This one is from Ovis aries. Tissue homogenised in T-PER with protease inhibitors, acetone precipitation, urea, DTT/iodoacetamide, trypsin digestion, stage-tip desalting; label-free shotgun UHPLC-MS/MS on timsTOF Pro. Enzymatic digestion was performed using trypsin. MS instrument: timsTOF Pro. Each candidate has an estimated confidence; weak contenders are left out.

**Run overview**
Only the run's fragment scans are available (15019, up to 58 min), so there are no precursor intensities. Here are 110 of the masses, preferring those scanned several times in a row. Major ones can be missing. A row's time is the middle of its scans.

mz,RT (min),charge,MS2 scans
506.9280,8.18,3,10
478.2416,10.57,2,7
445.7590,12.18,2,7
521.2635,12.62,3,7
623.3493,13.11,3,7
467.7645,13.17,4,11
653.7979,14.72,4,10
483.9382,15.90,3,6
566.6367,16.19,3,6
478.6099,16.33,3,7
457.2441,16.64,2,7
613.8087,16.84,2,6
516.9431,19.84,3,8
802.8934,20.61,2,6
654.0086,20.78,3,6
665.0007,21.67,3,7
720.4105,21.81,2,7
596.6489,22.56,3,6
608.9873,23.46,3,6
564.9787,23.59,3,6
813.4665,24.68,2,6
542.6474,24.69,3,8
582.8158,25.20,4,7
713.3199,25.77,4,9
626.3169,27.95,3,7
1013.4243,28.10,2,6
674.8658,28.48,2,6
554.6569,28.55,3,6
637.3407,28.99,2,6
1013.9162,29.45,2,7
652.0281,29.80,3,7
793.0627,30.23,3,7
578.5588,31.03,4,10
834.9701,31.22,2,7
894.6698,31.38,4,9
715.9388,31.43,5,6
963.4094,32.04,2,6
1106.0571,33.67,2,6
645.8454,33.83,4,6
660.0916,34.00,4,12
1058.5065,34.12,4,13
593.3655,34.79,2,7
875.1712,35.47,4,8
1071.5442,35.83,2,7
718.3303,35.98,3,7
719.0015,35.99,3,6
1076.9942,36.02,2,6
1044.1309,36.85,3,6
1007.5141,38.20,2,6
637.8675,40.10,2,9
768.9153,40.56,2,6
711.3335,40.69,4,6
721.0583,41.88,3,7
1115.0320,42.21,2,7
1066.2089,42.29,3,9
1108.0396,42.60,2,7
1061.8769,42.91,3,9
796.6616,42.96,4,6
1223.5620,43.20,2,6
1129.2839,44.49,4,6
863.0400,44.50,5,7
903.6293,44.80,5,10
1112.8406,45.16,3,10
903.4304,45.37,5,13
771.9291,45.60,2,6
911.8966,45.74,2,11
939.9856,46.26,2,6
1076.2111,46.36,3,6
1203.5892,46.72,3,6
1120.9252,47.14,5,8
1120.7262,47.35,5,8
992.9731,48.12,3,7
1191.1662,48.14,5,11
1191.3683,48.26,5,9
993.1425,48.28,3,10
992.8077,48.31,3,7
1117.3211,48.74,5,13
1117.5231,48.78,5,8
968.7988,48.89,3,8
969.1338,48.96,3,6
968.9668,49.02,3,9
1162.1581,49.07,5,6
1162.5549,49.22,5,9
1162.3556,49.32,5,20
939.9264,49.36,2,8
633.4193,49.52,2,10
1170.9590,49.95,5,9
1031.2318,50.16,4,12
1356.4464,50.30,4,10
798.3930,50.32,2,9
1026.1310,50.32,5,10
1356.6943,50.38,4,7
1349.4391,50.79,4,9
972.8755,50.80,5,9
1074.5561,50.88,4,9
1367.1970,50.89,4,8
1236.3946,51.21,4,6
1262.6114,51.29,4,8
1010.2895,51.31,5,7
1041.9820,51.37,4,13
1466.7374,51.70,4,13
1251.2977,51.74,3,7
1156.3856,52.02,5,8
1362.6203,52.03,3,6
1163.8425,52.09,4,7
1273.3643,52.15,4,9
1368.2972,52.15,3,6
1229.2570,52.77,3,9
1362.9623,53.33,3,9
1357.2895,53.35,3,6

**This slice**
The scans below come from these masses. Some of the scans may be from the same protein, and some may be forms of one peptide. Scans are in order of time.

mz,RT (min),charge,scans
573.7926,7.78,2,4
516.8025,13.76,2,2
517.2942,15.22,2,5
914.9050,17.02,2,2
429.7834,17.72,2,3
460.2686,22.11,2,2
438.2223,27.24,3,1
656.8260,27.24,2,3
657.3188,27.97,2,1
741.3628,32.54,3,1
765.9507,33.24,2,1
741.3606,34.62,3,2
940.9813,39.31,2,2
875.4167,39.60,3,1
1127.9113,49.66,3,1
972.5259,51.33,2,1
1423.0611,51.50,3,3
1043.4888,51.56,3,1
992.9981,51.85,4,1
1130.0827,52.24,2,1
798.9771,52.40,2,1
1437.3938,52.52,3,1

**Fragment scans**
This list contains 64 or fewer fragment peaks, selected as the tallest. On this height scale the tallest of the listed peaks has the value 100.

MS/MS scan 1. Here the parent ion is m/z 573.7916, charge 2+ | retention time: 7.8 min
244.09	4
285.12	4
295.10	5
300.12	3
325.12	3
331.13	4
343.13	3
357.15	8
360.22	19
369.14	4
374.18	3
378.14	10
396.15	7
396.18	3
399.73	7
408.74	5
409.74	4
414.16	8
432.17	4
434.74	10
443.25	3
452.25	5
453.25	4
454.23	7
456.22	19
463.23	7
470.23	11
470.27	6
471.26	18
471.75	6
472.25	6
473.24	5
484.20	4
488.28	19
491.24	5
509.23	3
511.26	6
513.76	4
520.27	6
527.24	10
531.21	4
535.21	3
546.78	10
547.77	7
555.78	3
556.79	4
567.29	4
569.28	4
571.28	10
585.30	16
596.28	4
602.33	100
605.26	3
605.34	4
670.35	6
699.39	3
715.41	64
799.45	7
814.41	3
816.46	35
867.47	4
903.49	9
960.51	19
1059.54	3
Ranking:
1. ADGSTINQNVK - 99%
Annotation:
mz,ion
244.09,b3+
331.13,b4+
357.15,int. NQN
360.22,y3+
399.73,y7-H2O++
414.16,b5-H2O+
432.17,b5+
443.25,y8-H2O++
452.25,y8++
456.22,int. NQNV
470.23,int. INQN
470.27,y4-H2O+
471.26,y4-NH3+
471.75,y9-H2O++
472.25,y9-NH3++
488.28,y4+
527.24,b6-H2O+
585.30,y5-NH3+
602.33,y5+
715.41,y6+
816.46,y7+
903.49,y8+
960.51,y9+

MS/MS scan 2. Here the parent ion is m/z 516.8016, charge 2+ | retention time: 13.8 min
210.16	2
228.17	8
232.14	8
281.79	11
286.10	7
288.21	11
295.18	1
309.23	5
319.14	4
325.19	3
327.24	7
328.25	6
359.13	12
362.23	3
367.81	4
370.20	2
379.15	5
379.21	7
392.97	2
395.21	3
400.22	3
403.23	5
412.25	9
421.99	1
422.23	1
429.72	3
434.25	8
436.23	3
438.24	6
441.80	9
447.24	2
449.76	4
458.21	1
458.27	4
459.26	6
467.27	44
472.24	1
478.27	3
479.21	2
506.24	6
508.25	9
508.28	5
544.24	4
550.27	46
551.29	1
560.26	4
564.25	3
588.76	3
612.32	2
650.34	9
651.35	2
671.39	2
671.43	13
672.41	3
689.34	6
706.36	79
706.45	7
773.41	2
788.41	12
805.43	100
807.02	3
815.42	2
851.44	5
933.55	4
Ranking:
1. VKVGVNGFGR - 99%
Annotation:
mz,ion
210.16,b2-H2O+
228.17,b2+
232.14,y2+
309.23,b3-H2O+
319.14,int. NGF
327.24,b3+
379.21,y3+
436.23,y4+
467.27,y9++
508.28,precursor-NH3++
550.27,y5+
689.34,y7-NH3+
706.36,y7+
788.41,y8-NH3+
805.43,y8+

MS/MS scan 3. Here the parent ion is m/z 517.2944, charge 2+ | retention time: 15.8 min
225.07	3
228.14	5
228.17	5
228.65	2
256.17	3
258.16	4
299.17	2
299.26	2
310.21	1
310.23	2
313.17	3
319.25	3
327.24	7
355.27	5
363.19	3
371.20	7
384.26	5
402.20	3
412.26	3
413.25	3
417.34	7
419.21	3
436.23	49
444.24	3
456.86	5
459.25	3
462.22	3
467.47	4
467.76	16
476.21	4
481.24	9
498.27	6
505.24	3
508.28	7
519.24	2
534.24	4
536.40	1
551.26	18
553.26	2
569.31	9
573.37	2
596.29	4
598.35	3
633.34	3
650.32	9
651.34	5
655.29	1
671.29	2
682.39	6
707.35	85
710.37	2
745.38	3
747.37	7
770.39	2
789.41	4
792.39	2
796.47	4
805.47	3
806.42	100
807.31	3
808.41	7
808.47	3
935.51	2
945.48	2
Compared with scan 2, this peptide measures about 0.99 Da heavier. Recurring here: scan 2's b2+, b3+ and y4+. Shifted by that mass, divided by the ion's charge: that scan's y5+ to 551.26, y7+ to 707.35, y8+ to 806.42, y9++ to 467.76.
Ranking:
1. VKVGVN(+0.98)GFGR - 99%
Annotation:
mz,ion
228.17,b2+
256.17,int. VGV
310.21,b3-NH3+
327.24,b3+
384.26,b4+
419.21,y4-NH3+
436.23,y4+
459.25,y9-NH3++
467.76,y9++
508.28,precursor-H2O++
534.24,y5-NH3+
551.26,y5+
598.35,b6+
650.32,y6+
707.35,y7+
806.42,y8+

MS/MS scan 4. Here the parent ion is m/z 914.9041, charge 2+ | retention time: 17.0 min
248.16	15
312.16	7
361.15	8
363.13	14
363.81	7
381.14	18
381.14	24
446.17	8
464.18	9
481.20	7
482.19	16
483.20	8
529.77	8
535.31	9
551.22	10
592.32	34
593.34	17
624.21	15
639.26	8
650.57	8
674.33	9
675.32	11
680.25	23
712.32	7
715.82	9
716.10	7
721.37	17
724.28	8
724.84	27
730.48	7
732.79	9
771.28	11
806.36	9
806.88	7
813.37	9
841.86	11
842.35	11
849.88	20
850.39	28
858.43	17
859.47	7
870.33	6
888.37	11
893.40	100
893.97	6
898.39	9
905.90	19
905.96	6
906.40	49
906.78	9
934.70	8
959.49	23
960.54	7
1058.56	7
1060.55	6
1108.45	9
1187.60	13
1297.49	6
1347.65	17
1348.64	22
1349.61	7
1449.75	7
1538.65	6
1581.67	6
Ranking:
1. (+43.01)-SSYTC(+57.02)EVTHEGSTVTK - 90%
Annotation:
mz,ion
248.16,y2+
363.13,b3-H2O+
381.14,b3+
464.18,b4-H2O+
482.19,b4+
529.77,y10++
535.31,y5+
592.32,y6+
624.21,b5-H2O+
715.82,y13-H2O++
721.37,y7+
724.84,y13++
732.79,b13-H2O++
771.28,b6+
806.36,y14++
841.86,b15++
849.88,y15++
850.39,y15++ isotope
858.43,y8+
870.33,b7+
905.90,precursor-H2O++
906.40,precursor-NH3++
959.49,y9+
1058.56,y10+
1108.45,b9+
1187.60,y11+
1581.67,b14+

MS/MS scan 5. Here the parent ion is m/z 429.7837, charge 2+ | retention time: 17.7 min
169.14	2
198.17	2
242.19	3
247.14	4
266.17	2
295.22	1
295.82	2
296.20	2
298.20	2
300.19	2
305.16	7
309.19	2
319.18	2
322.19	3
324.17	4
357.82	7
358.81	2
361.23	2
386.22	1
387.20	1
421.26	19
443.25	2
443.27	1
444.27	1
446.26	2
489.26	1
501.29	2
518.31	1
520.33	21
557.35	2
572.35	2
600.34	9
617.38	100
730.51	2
Ranking:
1. KIPVVFR - 95%
Annotation:
mz,ion
242.19,b2+
296.20,int. PVV
305.16,y2-NH3+
309.19,y5++
322.19,y2+
421.26,y3+
443.27,int. PVVF
520.33,y4+
600.34,y5-NH3+
617.38,y5+

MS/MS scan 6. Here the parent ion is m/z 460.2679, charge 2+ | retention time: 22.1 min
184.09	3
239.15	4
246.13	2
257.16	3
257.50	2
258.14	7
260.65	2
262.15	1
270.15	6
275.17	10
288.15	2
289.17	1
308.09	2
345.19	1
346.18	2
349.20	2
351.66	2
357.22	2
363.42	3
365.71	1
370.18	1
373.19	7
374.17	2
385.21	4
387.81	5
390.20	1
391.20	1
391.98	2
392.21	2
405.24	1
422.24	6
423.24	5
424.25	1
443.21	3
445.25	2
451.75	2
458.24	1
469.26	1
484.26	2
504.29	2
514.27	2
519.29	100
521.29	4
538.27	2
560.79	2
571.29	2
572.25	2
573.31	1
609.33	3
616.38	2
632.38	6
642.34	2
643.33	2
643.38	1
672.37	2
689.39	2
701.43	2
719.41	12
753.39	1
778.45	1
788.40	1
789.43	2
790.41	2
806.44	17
Ranking:
1. LSSLPFQK - 99%
Annotation:
mz,ion
257.16,y2-H2O+
258.14,y2-NH3+
270.15,b3-H2O+
275.17,y2+
288.15,b3+
373.19,int. PFQ
385.21,int. SSLP
422.24,y3+
451.75,precursor-NH3++
519.29,y4+
632.38,y5+
719.41,y6+
806.44,y7+

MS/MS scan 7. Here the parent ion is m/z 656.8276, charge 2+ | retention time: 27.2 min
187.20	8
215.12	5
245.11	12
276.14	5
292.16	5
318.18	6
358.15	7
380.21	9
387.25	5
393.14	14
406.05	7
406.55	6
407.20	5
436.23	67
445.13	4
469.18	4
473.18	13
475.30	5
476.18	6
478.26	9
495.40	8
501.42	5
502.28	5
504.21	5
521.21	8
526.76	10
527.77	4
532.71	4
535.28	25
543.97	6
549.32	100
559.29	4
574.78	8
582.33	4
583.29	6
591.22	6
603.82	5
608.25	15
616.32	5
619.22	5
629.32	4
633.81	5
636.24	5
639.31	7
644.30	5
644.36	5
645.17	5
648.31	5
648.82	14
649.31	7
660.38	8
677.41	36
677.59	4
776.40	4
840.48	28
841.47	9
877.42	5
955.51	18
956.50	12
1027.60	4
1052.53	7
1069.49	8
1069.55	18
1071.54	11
Ranking:
1. GWNDYKLGFGR - 99%
Annotation:
mz,ion
215.12,y2-NH3+
318.18,int. LGF
358.15,b3+
393.14,int. NDY
407.20,int. DYK
436.23,y4+
473.18,b4+
478.26,y8++
526.76,y9-NH3++
535.28,y9++
549.32,y5+
608.25,a5+
619.22,b5-NH3+
636.24,b5+
648.31,precursor-NH3++
660.38,y6-NH3+
677.41,y6+
840.48,y7+
877.42,b7+
955.51,y8+
1052.53,y9-NH3+
1069.55,y9+

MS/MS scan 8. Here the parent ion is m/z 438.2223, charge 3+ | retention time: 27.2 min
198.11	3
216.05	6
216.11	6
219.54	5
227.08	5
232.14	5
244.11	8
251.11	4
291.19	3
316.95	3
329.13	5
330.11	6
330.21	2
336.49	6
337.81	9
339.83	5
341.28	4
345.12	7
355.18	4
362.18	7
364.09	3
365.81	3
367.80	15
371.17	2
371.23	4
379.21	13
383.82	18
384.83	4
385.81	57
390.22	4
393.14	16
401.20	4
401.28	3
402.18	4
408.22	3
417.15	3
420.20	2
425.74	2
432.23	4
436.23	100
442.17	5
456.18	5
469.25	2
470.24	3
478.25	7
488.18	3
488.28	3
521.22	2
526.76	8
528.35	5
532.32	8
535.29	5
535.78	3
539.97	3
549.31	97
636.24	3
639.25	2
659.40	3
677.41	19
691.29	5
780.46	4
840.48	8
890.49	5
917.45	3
Same neutral mass as scan 7, in a different charge state and at about the same time. The peaks in common include that scan's b5+, y4+, y5+, y6+, y7+ and y8++.
Ranking:
1. GWNDYKLGFGR - 99%
Annotation:
mz,ion
216.11,a2+
232.14,y2+
244.11,b2+
362.18,y3-NH3+
379.21,y3+
393.14,int. NDY
436.23,y4+
469.25,y8-H2O++
478.25,y8++
526.76,y9-NH3++
549.31,y5+
636.24,b5+
677.41,y6+
840.48,y7+

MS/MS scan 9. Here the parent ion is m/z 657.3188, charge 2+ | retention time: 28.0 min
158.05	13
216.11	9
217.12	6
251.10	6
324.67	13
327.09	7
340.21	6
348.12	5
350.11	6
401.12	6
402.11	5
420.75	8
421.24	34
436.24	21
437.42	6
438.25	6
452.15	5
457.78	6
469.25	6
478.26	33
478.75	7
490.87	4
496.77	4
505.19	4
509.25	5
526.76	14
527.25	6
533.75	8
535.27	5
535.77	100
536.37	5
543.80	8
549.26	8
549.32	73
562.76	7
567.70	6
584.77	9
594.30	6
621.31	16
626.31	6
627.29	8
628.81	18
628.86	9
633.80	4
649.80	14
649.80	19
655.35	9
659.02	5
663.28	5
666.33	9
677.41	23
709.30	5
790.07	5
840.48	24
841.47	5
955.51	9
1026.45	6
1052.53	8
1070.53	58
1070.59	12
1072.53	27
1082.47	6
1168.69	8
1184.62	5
Against scan 8, the neutral mass is about 0.98 Da heavier. The peaks in common include that scan's y4+, y5+, y6+, y7+ and y8++.
Ranking:
1. GWN(+0.98)DYKLGFGR - 99%
Annotation:
mz,ion
420.75,y7++
436.24,y4+
469.25,y8-H2O++
478.26,y8++
526.76,y9-H2O++
527.25,y9-NH3++
535.77,y9++
549.32,y5+
628.81,y10++
677.41,y6+
840.48,y7+
955.51,y8+
1052.53,y9-H2O+
1070.53,y9+

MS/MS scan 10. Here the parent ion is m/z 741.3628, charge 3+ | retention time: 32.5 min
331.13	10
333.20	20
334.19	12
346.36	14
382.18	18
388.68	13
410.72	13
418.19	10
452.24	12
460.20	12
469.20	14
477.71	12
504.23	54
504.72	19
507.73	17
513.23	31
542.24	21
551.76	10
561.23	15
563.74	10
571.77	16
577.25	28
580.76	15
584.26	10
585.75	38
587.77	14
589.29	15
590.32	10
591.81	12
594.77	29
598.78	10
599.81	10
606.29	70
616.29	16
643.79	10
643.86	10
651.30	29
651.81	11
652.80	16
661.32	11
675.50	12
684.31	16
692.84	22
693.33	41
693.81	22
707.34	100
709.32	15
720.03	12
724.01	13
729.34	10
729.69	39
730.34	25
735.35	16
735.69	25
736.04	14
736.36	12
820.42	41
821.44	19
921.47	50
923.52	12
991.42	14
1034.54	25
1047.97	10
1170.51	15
Ranking:
1. QSN(+0.98)SKYAASSYLTLTGSEWK - 70%
2. Q(+0.98)SNSKYAASSYLTLTGSEWK - 20%
The site of the modification is ambiguous.
Annotation for the leading candidate:
mz,ion
331.13,b3+
333.20,y2+
410.72,y7++
452.24,y8-H2O++
504.23,b10-H2O++
504.72,b10-NH3++
513.23,b10++
585.75,b11-H2O++
594.77,b11++
606.29,y5+
651.30,b12++
692.84,b13-H2O++
707.34,y6+
709.32,b6+
735.35,precursor-H2O+++
735.69,precursor-NH3+++
820.42,y7+
921.47,y8+
1034.54,y9+
1170.51,b11-H2O+

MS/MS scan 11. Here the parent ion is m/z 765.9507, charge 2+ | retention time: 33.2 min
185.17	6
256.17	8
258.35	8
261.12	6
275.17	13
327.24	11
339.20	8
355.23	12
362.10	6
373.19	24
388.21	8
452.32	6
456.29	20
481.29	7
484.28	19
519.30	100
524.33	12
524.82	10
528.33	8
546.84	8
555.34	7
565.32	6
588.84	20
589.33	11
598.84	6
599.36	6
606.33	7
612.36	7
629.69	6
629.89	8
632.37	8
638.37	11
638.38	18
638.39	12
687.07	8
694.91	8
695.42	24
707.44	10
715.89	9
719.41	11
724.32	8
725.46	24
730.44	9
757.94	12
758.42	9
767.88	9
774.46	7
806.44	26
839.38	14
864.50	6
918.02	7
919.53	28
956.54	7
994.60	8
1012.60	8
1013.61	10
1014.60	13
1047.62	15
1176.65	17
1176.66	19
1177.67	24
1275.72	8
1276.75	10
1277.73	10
Relative to scan 6, the neutral mass is about 611.37 Da heavier. Shared peaks include that scan's y2+, y4+, y5+, y6+ and y7+.
Ranking:
1. AAIVEKLSSLPFQK - 99%
Annotation:
mz,ion
256.17,b3+
275.17,y2+
327.24,a4+
355.23,b4+
456.29,a5+
484.28,b5+
519.30,y4+
555.34,b11++
588.84,y10++
612.36,b6+
632.37,y5+
638.37,y11++
694.91,y12++
707.44,b7-H2O+
719.41,y6+
725.46,b7+
730.44,y13++
806.44,y7+
919.53,y8+
994.60,b10-H2O+
1012.60,b10+
1013.61,b10+ isotope
1047.62,y9+
1176.66,y10+
1177.67,y10+ isotope
1275.72,y11+

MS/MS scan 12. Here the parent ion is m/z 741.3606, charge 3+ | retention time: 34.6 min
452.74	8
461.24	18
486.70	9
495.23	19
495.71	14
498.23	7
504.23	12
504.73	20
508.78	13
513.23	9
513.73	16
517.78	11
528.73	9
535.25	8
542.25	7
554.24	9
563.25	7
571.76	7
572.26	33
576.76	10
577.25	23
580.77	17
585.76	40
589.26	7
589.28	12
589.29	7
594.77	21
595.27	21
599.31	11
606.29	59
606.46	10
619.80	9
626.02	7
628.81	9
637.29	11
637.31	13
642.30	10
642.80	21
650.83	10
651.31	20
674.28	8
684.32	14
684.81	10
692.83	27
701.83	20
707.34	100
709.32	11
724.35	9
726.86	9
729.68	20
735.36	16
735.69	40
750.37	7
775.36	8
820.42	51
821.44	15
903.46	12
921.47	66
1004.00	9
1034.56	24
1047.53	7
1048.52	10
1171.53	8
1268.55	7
Ranking:
1. QSN(+0.98)SKYAASSYLTLTGSEWK - 80%
2. Q(+0.98)SNSKYAASSYLTLTGSEWK - 10%
The site of the modification is ambiguous.
Annotation for the leading candidate:
mz,ion
461.24,y8++
504.23,b10-H2O++
504.73,b10-NH3++
508.78,y9-H2O++
513.23,b10++
517.78,y9++
585.76,b11-H2O++
589.26,y5-NH3+
594.77,b11++
595.27,b11++ isotope
599.31,y10++
606.29,y5+
642.30,b12-H2O++
642.80,b12-NH3++
651.31,b12++
692.83,b13-H2O++
701.83,b13++
707.34,y6+
709.32,b6+
735.36,precursor-H2O+++
735.69,precursor-NH3+++
820.42,y7+
903.46,y8-H2O+
921.47,y8+
1004.00,y18++
1034.56,y9+
1047.53,y19++

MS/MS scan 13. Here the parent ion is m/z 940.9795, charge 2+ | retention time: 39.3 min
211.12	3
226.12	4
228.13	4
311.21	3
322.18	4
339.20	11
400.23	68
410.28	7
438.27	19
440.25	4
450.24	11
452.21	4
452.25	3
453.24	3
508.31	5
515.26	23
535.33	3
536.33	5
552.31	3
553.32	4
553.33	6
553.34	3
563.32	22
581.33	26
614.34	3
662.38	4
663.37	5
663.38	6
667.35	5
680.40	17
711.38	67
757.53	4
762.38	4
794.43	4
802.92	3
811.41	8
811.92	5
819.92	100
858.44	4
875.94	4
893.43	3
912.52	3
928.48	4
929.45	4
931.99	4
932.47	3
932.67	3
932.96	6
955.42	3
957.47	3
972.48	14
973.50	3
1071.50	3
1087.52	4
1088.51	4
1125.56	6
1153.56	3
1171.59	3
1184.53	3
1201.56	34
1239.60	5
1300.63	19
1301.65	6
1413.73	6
Ranking:
1. ELPQLVNDNFPVDPQR - 99%
Annotation:
mz,ion
322.18,b3-H2O+
339.20,int. LPQ
400.23,y3+
438.27,int. PQLV
450.24,b4-H2O+
515.26,y4+
552.31,int. PQLVN
553.33,a5+
563.32,b5-H2O+
581.33,b5+
662.38,b6-H2O+
663.37,b6-NH3+
680.40,b6+
711.38,y6+
762.38,y13-H2O++
794.43,b7+
811.41,y14-NH3++
819.92,y14++
858.44,y7+
932.47,precursor-NH3++
972.48,y8+
1087.52,y9+
1153.56,b10-NH3+
1184.53,y10-NH3+
1201.56,y10+
1300.63,y11+
1413.73,y12+

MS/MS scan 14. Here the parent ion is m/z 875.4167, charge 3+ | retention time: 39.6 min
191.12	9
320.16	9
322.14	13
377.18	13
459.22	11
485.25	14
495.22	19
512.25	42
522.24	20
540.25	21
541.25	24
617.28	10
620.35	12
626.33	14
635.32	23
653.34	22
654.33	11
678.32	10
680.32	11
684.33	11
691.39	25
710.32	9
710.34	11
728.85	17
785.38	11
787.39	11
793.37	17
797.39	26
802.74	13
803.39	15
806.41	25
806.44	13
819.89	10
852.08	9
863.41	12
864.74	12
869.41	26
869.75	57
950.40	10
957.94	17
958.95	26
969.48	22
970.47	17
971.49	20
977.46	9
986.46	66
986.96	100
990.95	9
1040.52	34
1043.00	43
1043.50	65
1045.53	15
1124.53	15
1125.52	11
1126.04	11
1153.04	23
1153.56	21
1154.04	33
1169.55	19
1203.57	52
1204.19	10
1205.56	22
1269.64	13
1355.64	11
Ranking:
1. AFTGYLGTDQSKWEAYDATC(+57.02)LVK - 99%
Annotation:
mz,ion
191.12,a2+
320.16,b3+
322.14,int. TGY
377.18,b4+
459.22,int. DQSK
512.25,y9-NH3++
522.24,b5-H2O+
540.25,b5+
620.35,y5+
635.32,b12++
653.34,b6+
678.32,y11++
691.39,y6+
710.34,b7+
793.37,b8-H2O+
806.41,y7+
869.41,precursor-H2O+++
869.75,precursor-NH3+++
957.94,y16++
969.48,y8+
977.46,y17-H2O++
986.46,y17++
986.96,y17++ isotope
1040.52,y9+
1043.00,y18++
1043.50,y18++ isotope
1124.53,y19++
1153.04,y20++
1169.55,y10+
1203.57,y21++
1355.64,y11+

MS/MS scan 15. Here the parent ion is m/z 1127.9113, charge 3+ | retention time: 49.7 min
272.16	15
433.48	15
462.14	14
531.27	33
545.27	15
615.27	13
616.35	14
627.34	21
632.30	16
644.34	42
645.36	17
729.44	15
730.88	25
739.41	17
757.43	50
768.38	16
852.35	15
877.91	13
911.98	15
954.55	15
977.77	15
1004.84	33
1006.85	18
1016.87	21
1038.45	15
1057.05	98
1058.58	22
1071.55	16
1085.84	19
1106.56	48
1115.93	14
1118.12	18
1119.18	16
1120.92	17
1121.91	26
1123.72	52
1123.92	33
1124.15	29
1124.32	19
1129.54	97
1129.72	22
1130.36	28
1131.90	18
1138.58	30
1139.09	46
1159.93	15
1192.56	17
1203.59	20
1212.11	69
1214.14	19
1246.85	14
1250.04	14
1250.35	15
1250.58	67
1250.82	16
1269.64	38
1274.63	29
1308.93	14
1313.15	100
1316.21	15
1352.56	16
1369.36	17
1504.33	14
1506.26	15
Ranking:
1. ATVVC(+57.02)LISDFYPGSVNVVWKADGSTINQNVK - 90%
Annotation:
mz,ion
272.16,b3+
531.27,b5+
616.35,a6+
644.34,b6+
729.44,a7+
730.88,y13++
739.41,b7-H2O+
757.43,b7+
1057.05,y20++
1106.56,b10+
1121.91,precursor-H2O+++
1129.54,y11-NH3+
1138.58,y21++
1139.09,y21++ isotope
1203.59,y22-NH3++
1212.11,y22++
1269.64,b11+
1274.63,b24-H2O++
1313.15,y24++
1506.26,y27++

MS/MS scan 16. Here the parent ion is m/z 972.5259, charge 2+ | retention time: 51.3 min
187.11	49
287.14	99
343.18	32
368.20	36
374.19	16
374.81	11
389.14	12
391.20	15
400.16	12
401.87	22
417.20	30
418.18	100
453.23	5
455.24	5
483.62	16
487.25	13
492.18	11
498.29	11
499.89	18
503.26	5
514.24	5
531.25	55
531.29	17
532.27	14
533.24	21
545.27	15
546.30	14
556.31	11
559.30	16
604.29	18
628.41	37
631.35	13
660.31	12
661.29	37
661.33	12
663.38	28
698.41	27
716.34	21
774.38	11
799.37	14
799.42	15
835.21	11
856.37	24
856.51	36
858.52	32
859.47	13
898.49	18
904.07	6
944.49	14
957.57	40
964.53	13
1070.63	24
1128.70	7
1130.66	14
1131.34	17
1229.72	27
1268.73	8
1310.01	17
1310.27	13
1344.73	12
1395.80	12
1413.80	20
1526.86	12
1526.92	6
Ranking:
1. (+43.01)-SVGMIAGGTGITPMLQVIR - 40%
Annotation:
mz,ion
287.14,b3+
400.16,b4-H2O+
418.18,b4+
498.29,y4-NH3+
531.25,b5+
628.41,y5+
663.38,y13-NH3++
716.34,b8+
799.37,b9-H2O+
856.51,y7+
898.49,y18-H2O++
957.57,y8+
1070.63,y9+
1268.73,y12-NH3+
1395.80,y14-H2O+
1413.80,y14+
1526.86,y15+

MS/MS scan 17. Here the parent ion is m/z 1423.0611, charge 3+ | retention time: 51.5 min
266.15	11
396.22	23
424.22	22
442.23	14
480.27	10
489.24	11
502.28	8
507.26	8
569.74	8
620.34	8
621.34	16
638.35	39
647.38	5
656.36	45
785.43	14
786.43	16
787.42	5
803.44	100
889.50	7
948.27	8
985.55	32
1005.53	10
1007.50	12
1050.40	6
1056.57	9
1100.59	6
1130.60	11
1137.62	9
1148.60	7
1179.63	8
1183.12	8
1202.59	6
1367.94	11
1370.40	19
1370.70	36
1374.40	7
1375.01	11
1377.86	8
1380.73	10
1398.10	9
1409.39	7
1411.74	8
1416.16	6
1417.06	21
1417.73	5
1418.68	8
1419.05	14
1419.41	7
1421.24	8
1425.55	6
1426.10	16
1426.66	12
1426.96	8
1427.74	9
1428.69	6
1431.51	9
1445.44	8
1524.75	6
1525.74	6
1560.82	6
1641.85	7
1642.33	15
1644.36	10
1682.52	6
Ranking:
1. SAPSVTLFPPSTEELSTNKATVVC(+57.02)LINDFYPGSVNVVWK - 60%
Annotation:
mz,ion
424.22,b5-H2O+
442.23,b5+
638.35,b7-H2O+
656.36,b7+
785.43,b8-H2O+
803.44,b8+
985.55,y9+
1130.60,y10-H2O+
1148.60,y10+
1417.06,precursor-H2O+++
1524.75,y13+
1525.74,y13+ isotope

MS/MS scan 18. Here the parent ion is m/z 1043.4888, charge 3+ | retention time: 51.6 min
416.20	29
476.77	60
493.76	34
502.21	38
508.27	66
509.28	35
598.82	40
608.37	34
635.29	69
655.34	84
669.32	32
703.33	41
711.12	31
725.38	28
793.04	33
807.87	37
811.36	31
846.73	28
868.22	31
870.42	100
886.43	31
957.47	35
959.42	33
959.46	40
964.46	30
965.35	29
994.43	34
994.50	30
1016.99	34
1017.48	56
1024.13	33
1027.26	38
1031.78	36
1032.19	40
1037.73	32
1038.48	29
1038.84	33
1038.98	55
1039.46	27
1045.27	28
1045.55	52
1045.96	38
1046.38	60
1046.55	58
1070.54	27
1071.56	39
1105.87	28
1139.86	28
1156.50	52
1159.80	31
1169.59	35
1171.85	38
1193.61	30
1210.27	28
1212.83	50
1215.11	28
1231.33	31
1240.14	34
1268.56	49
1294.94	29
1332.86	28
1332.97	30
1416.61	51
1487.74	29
Ranking:
1. (+43.01)-FSTFDRDQDLFVQNC(+57.02)AALSSGAFWFR - 30%
Annotation:
mz,ion
508.27,y3+
655.34,y4+
807.87,y14++
870.42,y7+
957.47,y8+
994.43,b16++
1070.54,y9+
1268.56,b10+

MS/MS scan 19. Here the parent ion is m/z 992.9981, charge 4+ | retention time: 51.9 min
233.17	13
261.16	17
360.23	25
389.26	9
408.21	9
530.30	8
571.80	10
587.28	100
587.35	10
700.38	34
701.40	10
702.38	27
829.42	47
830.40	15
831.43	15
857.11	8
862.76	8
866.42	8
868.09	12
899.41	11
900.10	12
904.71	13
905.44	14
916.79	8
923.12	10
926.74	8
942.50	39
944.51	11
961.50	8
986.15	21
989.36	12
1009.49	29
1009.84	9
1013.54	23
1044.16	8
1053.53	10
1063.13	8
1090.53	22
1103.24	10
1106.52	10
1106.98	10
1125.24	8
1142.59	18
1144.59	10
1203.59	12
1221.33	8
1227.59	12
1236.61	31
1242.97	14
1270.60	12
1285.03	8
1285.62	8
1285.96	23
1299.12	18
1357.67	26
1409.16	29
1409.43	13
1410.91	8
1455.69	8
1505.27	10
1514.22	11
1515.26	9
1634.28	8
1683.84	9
Ranking:
1. IFVGGLN(+0.98)PEATEEKIREYFGEFGEIEAIELPMDPK - 25%
2. IFVGGLNPEATEEKIREYFGEFGEIEAIELPMDPK isolated at M+1 - 10%
Annotation for the leading candidate:
mz,ion
233.17,a2+
261.16,b2+
360.23,b3+
571.80,y10++
587.28,y5+
587.35,b6+
700.38,y6+
702.38,b7+
829.42,y7+
905.44,b24+++
942.50,y8+
986.15,b26+++
1009.84,b27+++
1013.54,y9+
1090.53,b29+++
1142.59,y10+
1285.96,y34+++
1357.67,b24++
1514.22,b27++
1634.28,y28++

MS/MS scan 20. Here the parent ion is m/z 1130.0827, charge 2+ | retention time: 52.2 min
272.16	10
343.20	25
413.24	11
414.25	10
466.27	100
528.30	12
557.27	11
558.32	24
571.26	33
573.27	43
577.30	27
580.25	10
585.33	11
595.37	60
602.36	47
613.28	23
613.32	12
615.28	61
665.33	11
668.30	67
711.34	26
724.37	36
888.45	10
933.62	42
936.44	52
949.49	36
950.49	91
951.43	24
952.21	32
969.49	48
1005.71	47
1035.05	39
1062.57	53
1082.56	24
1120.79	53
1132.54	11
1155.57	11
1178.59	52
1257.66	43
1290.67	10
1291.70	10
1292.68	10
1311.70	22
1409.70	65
Ranking:
1. ELGLAEQDIIDLPALFQMDK - 90%
Annotation:
mz,ion
272.16,a3+
413.24,b4+
466.27,b5-H2O+
613.32,b6+
668.30,y5+
888.45,y15++
949.49,y8+
969.49,b9+
1062.57,y9+
1082.56,b10+
1290.67,y11+
1292.68,b12-H2O+

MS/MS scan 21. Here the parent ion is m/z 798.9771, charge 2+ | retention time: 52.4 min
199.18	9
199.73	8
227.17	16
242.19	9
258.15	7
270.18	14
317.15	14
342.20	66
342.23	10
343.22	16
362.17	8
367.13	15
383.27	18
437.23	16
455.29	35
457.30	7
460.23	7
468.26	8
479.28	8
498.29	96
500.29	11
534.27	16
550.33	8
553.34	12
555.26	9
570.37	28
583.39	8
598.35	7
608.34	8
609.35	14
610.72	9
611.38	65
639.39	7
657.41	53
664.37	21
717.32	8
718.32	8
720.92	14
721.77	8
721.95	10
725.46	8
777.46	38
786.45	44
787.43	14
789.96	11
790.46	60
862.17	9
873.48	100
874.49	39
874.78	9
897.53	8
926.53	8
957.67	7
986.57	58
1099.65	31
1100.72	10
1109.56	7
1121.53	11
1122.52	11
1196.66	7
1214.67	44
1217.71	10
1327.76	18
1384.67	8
Ranking:
1. (+43.01)-IILDLISESPIKGR - 90%
Annotation:
mz,ion
242.19,a2+
270.18,b2+
342.20,int. ILD
342.23,y3-H2O+
383.27,b3+
455.29,int. ILDL
498.29,b4+
550.33,y10++
553.34,y5-NH3+
570.37,y5+
611.38,b5+
639.39,y6-H2O+
657.41,y6+
664.37,y12++
720.92,y13++
786.45,y7+
789.96,precursor-H2O++
790.46,precursor-NH3++
873.48,y8+
986.57,y9+
1099.65,y10+
1196.66,y11-H2O+
1214.67,y11+
1327.76,y12+

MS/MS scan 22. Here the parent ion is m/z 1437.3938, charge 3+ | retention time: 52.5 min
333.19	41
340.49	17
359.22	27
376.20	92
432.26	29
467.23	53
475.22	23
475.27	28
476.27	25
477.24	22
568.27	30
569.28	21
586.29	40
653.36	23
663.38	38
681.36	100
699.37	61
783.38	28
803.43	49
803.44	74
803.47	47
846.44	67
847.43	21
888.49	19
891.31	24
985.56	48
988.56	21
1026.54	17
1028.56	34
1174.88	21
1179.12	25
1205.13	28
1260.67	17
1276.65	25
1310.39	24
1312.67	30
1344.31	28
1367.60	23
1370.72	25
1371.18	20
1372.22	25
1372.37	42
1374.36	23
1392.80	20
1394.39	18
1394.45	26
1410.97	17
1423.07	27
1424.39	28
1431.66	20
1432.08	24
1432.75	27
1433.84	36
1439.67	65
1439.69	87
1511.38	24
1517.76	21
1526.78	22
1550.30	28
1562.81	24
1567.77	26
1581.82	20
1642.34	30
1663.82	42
Ranking:
1. (+43.01)-SAPSVTLFPPSTEELSTNKATVVC(+57.02)LINDFYPGSVNVVWK - 40%
Annotation:
mz,ion
333.19,y2+
432.26,y3+
467.23,b5-H2O+
568.27,b6-H2O+
586.29,b6+
681.36,b7-H2O+
699.37,b7+
846.44,b8+
888.49,y8+
985.56,y9+
1205.13,y21++
1312.67,y23++

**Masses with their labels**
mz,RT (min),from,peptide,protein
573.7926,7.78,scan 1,ADGSTINQNVK,Ig-like domain-containing protein (A0A836CU14)
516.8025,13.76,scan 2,VKVGVNGFGR,Glyceraldehyde-3-phosphate dehydrogenase (A0A6P9FRF8)
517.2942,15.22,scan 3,VKVGVN(+0.98)GFGR,Glyceraldehyde-3-phosphate dehydrogenase (A0A6P9FRF8)
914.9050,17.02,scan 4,(+43.01)-SSYTC(+57.02)EVTHEGSTVTK,Ig-like domain-containing protein (A0A836CU14)
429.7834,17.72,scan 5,KIPVVFR,ESD
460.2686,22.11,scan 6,LSSLPFQK,Nuclear transport factor 2 (A0A6P7ER66)
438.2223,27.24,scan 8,GWNDYKLGFGR,Microfibril-associated glycoprotein 4 (A0A836A921)
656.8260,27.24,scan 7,GWNDYKLGFGR,Microfibril-associated glycoprotein 4 (A0A836A921)
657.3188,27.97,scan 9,GWN(+0.98)DYKLGFGR,Microfibril-associated glycoprotein 4 (A0A836A921)
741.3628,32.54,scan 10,QSN(+0.98)SKYAASSYLTLTGSEWK (site uncertain),Ig-like domain-containing protein (A0A836CU14)
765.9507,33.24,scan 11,AAIVEKLSSLPFQK,Nuclear transport factor 2 (A0A6P7ER66)
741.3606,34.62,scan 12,QSN(+0.98)SKYAASSYLTLTGSEWK (site uncertain),Ig-like domain-containing protein (A0A836CU14)
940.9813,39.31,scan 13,ELPQLVNDNFPVDPQR,ESD
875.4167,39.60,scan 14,AFTGYLGTDQSKWEAYDATC(+57.02)LVK,ESD
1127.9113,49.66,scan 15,ATVVC(+57.02)LISDFYPGSVNVVWKADGSTINQNVK,Ig-like domain-containing protein (A0A836CU14)
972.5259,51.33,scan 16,(+43.01)-SVGMIAGGTGITPMLQVIR (only a guess),"CYB5R3, if the peptide is right"
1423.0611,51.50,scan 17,SAPSVTLFPPSTEELSTNKATVVC(+57.02)LINDFYPGSVNVVWK (uncertain),"a variant or close relative of Ig-like domain-containing protein (A0A836CU14), if the peptide is right"
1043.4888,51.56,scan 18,(+43.01)-FSTFDRDQDLFVQNC(+57.02)AALSSGAFWFR (only a guess),"Microfibril-associated glycoprotein 4 (A0A836A921), if the peptide is right"
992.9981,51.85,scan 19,IFVGGLN(+0.98)PEATEEKIREYFGEFGEIEAIELPMDPK (only a guess),"HNRNPAB, if the peptide is right"
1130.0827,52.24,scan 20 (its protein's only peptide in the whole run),ELGLAEQDIIDLPALFQMDK,PADI2 (rests on one peptide)
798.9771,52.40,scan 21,(+43.01)-IILDLISESPIKGR,Heterogeneous nuclear ribonucleoprotein K (A0A6P7DMS2)
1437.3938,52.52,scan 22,(+43.01)-SAPSVTLFPPSTEELSTNKATVVC(+57.02)LINDFYPGSVNVVWK (only a guess),"a variant or close relative of Ig-like domain-containing protein (A0A836CU14), if the peptide is right"

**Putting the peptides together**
- Scans 1, 4, 10, 12 and 15: 4 peptides of Ig-like domain-containing protein (JEQ12_007521, A0A836CU14). These scans cover residues 373-403, 410-429 and 432-447 of its 455 residues. Scans 17 and 22 may belong here too.
- Scans 5, 13 and 14: 3 peptides of Esterase D (ESD, A0AC11CV93). These scans cover residues 137-152, 197-219 and 257-263 of its 292 residues.
- Scans 6 and 11: 2 peptides of Nuclear transport factor 2 (JEQ12_005091, A0A6P7ER66). These scans cover residues 50-63 of its 127 residues.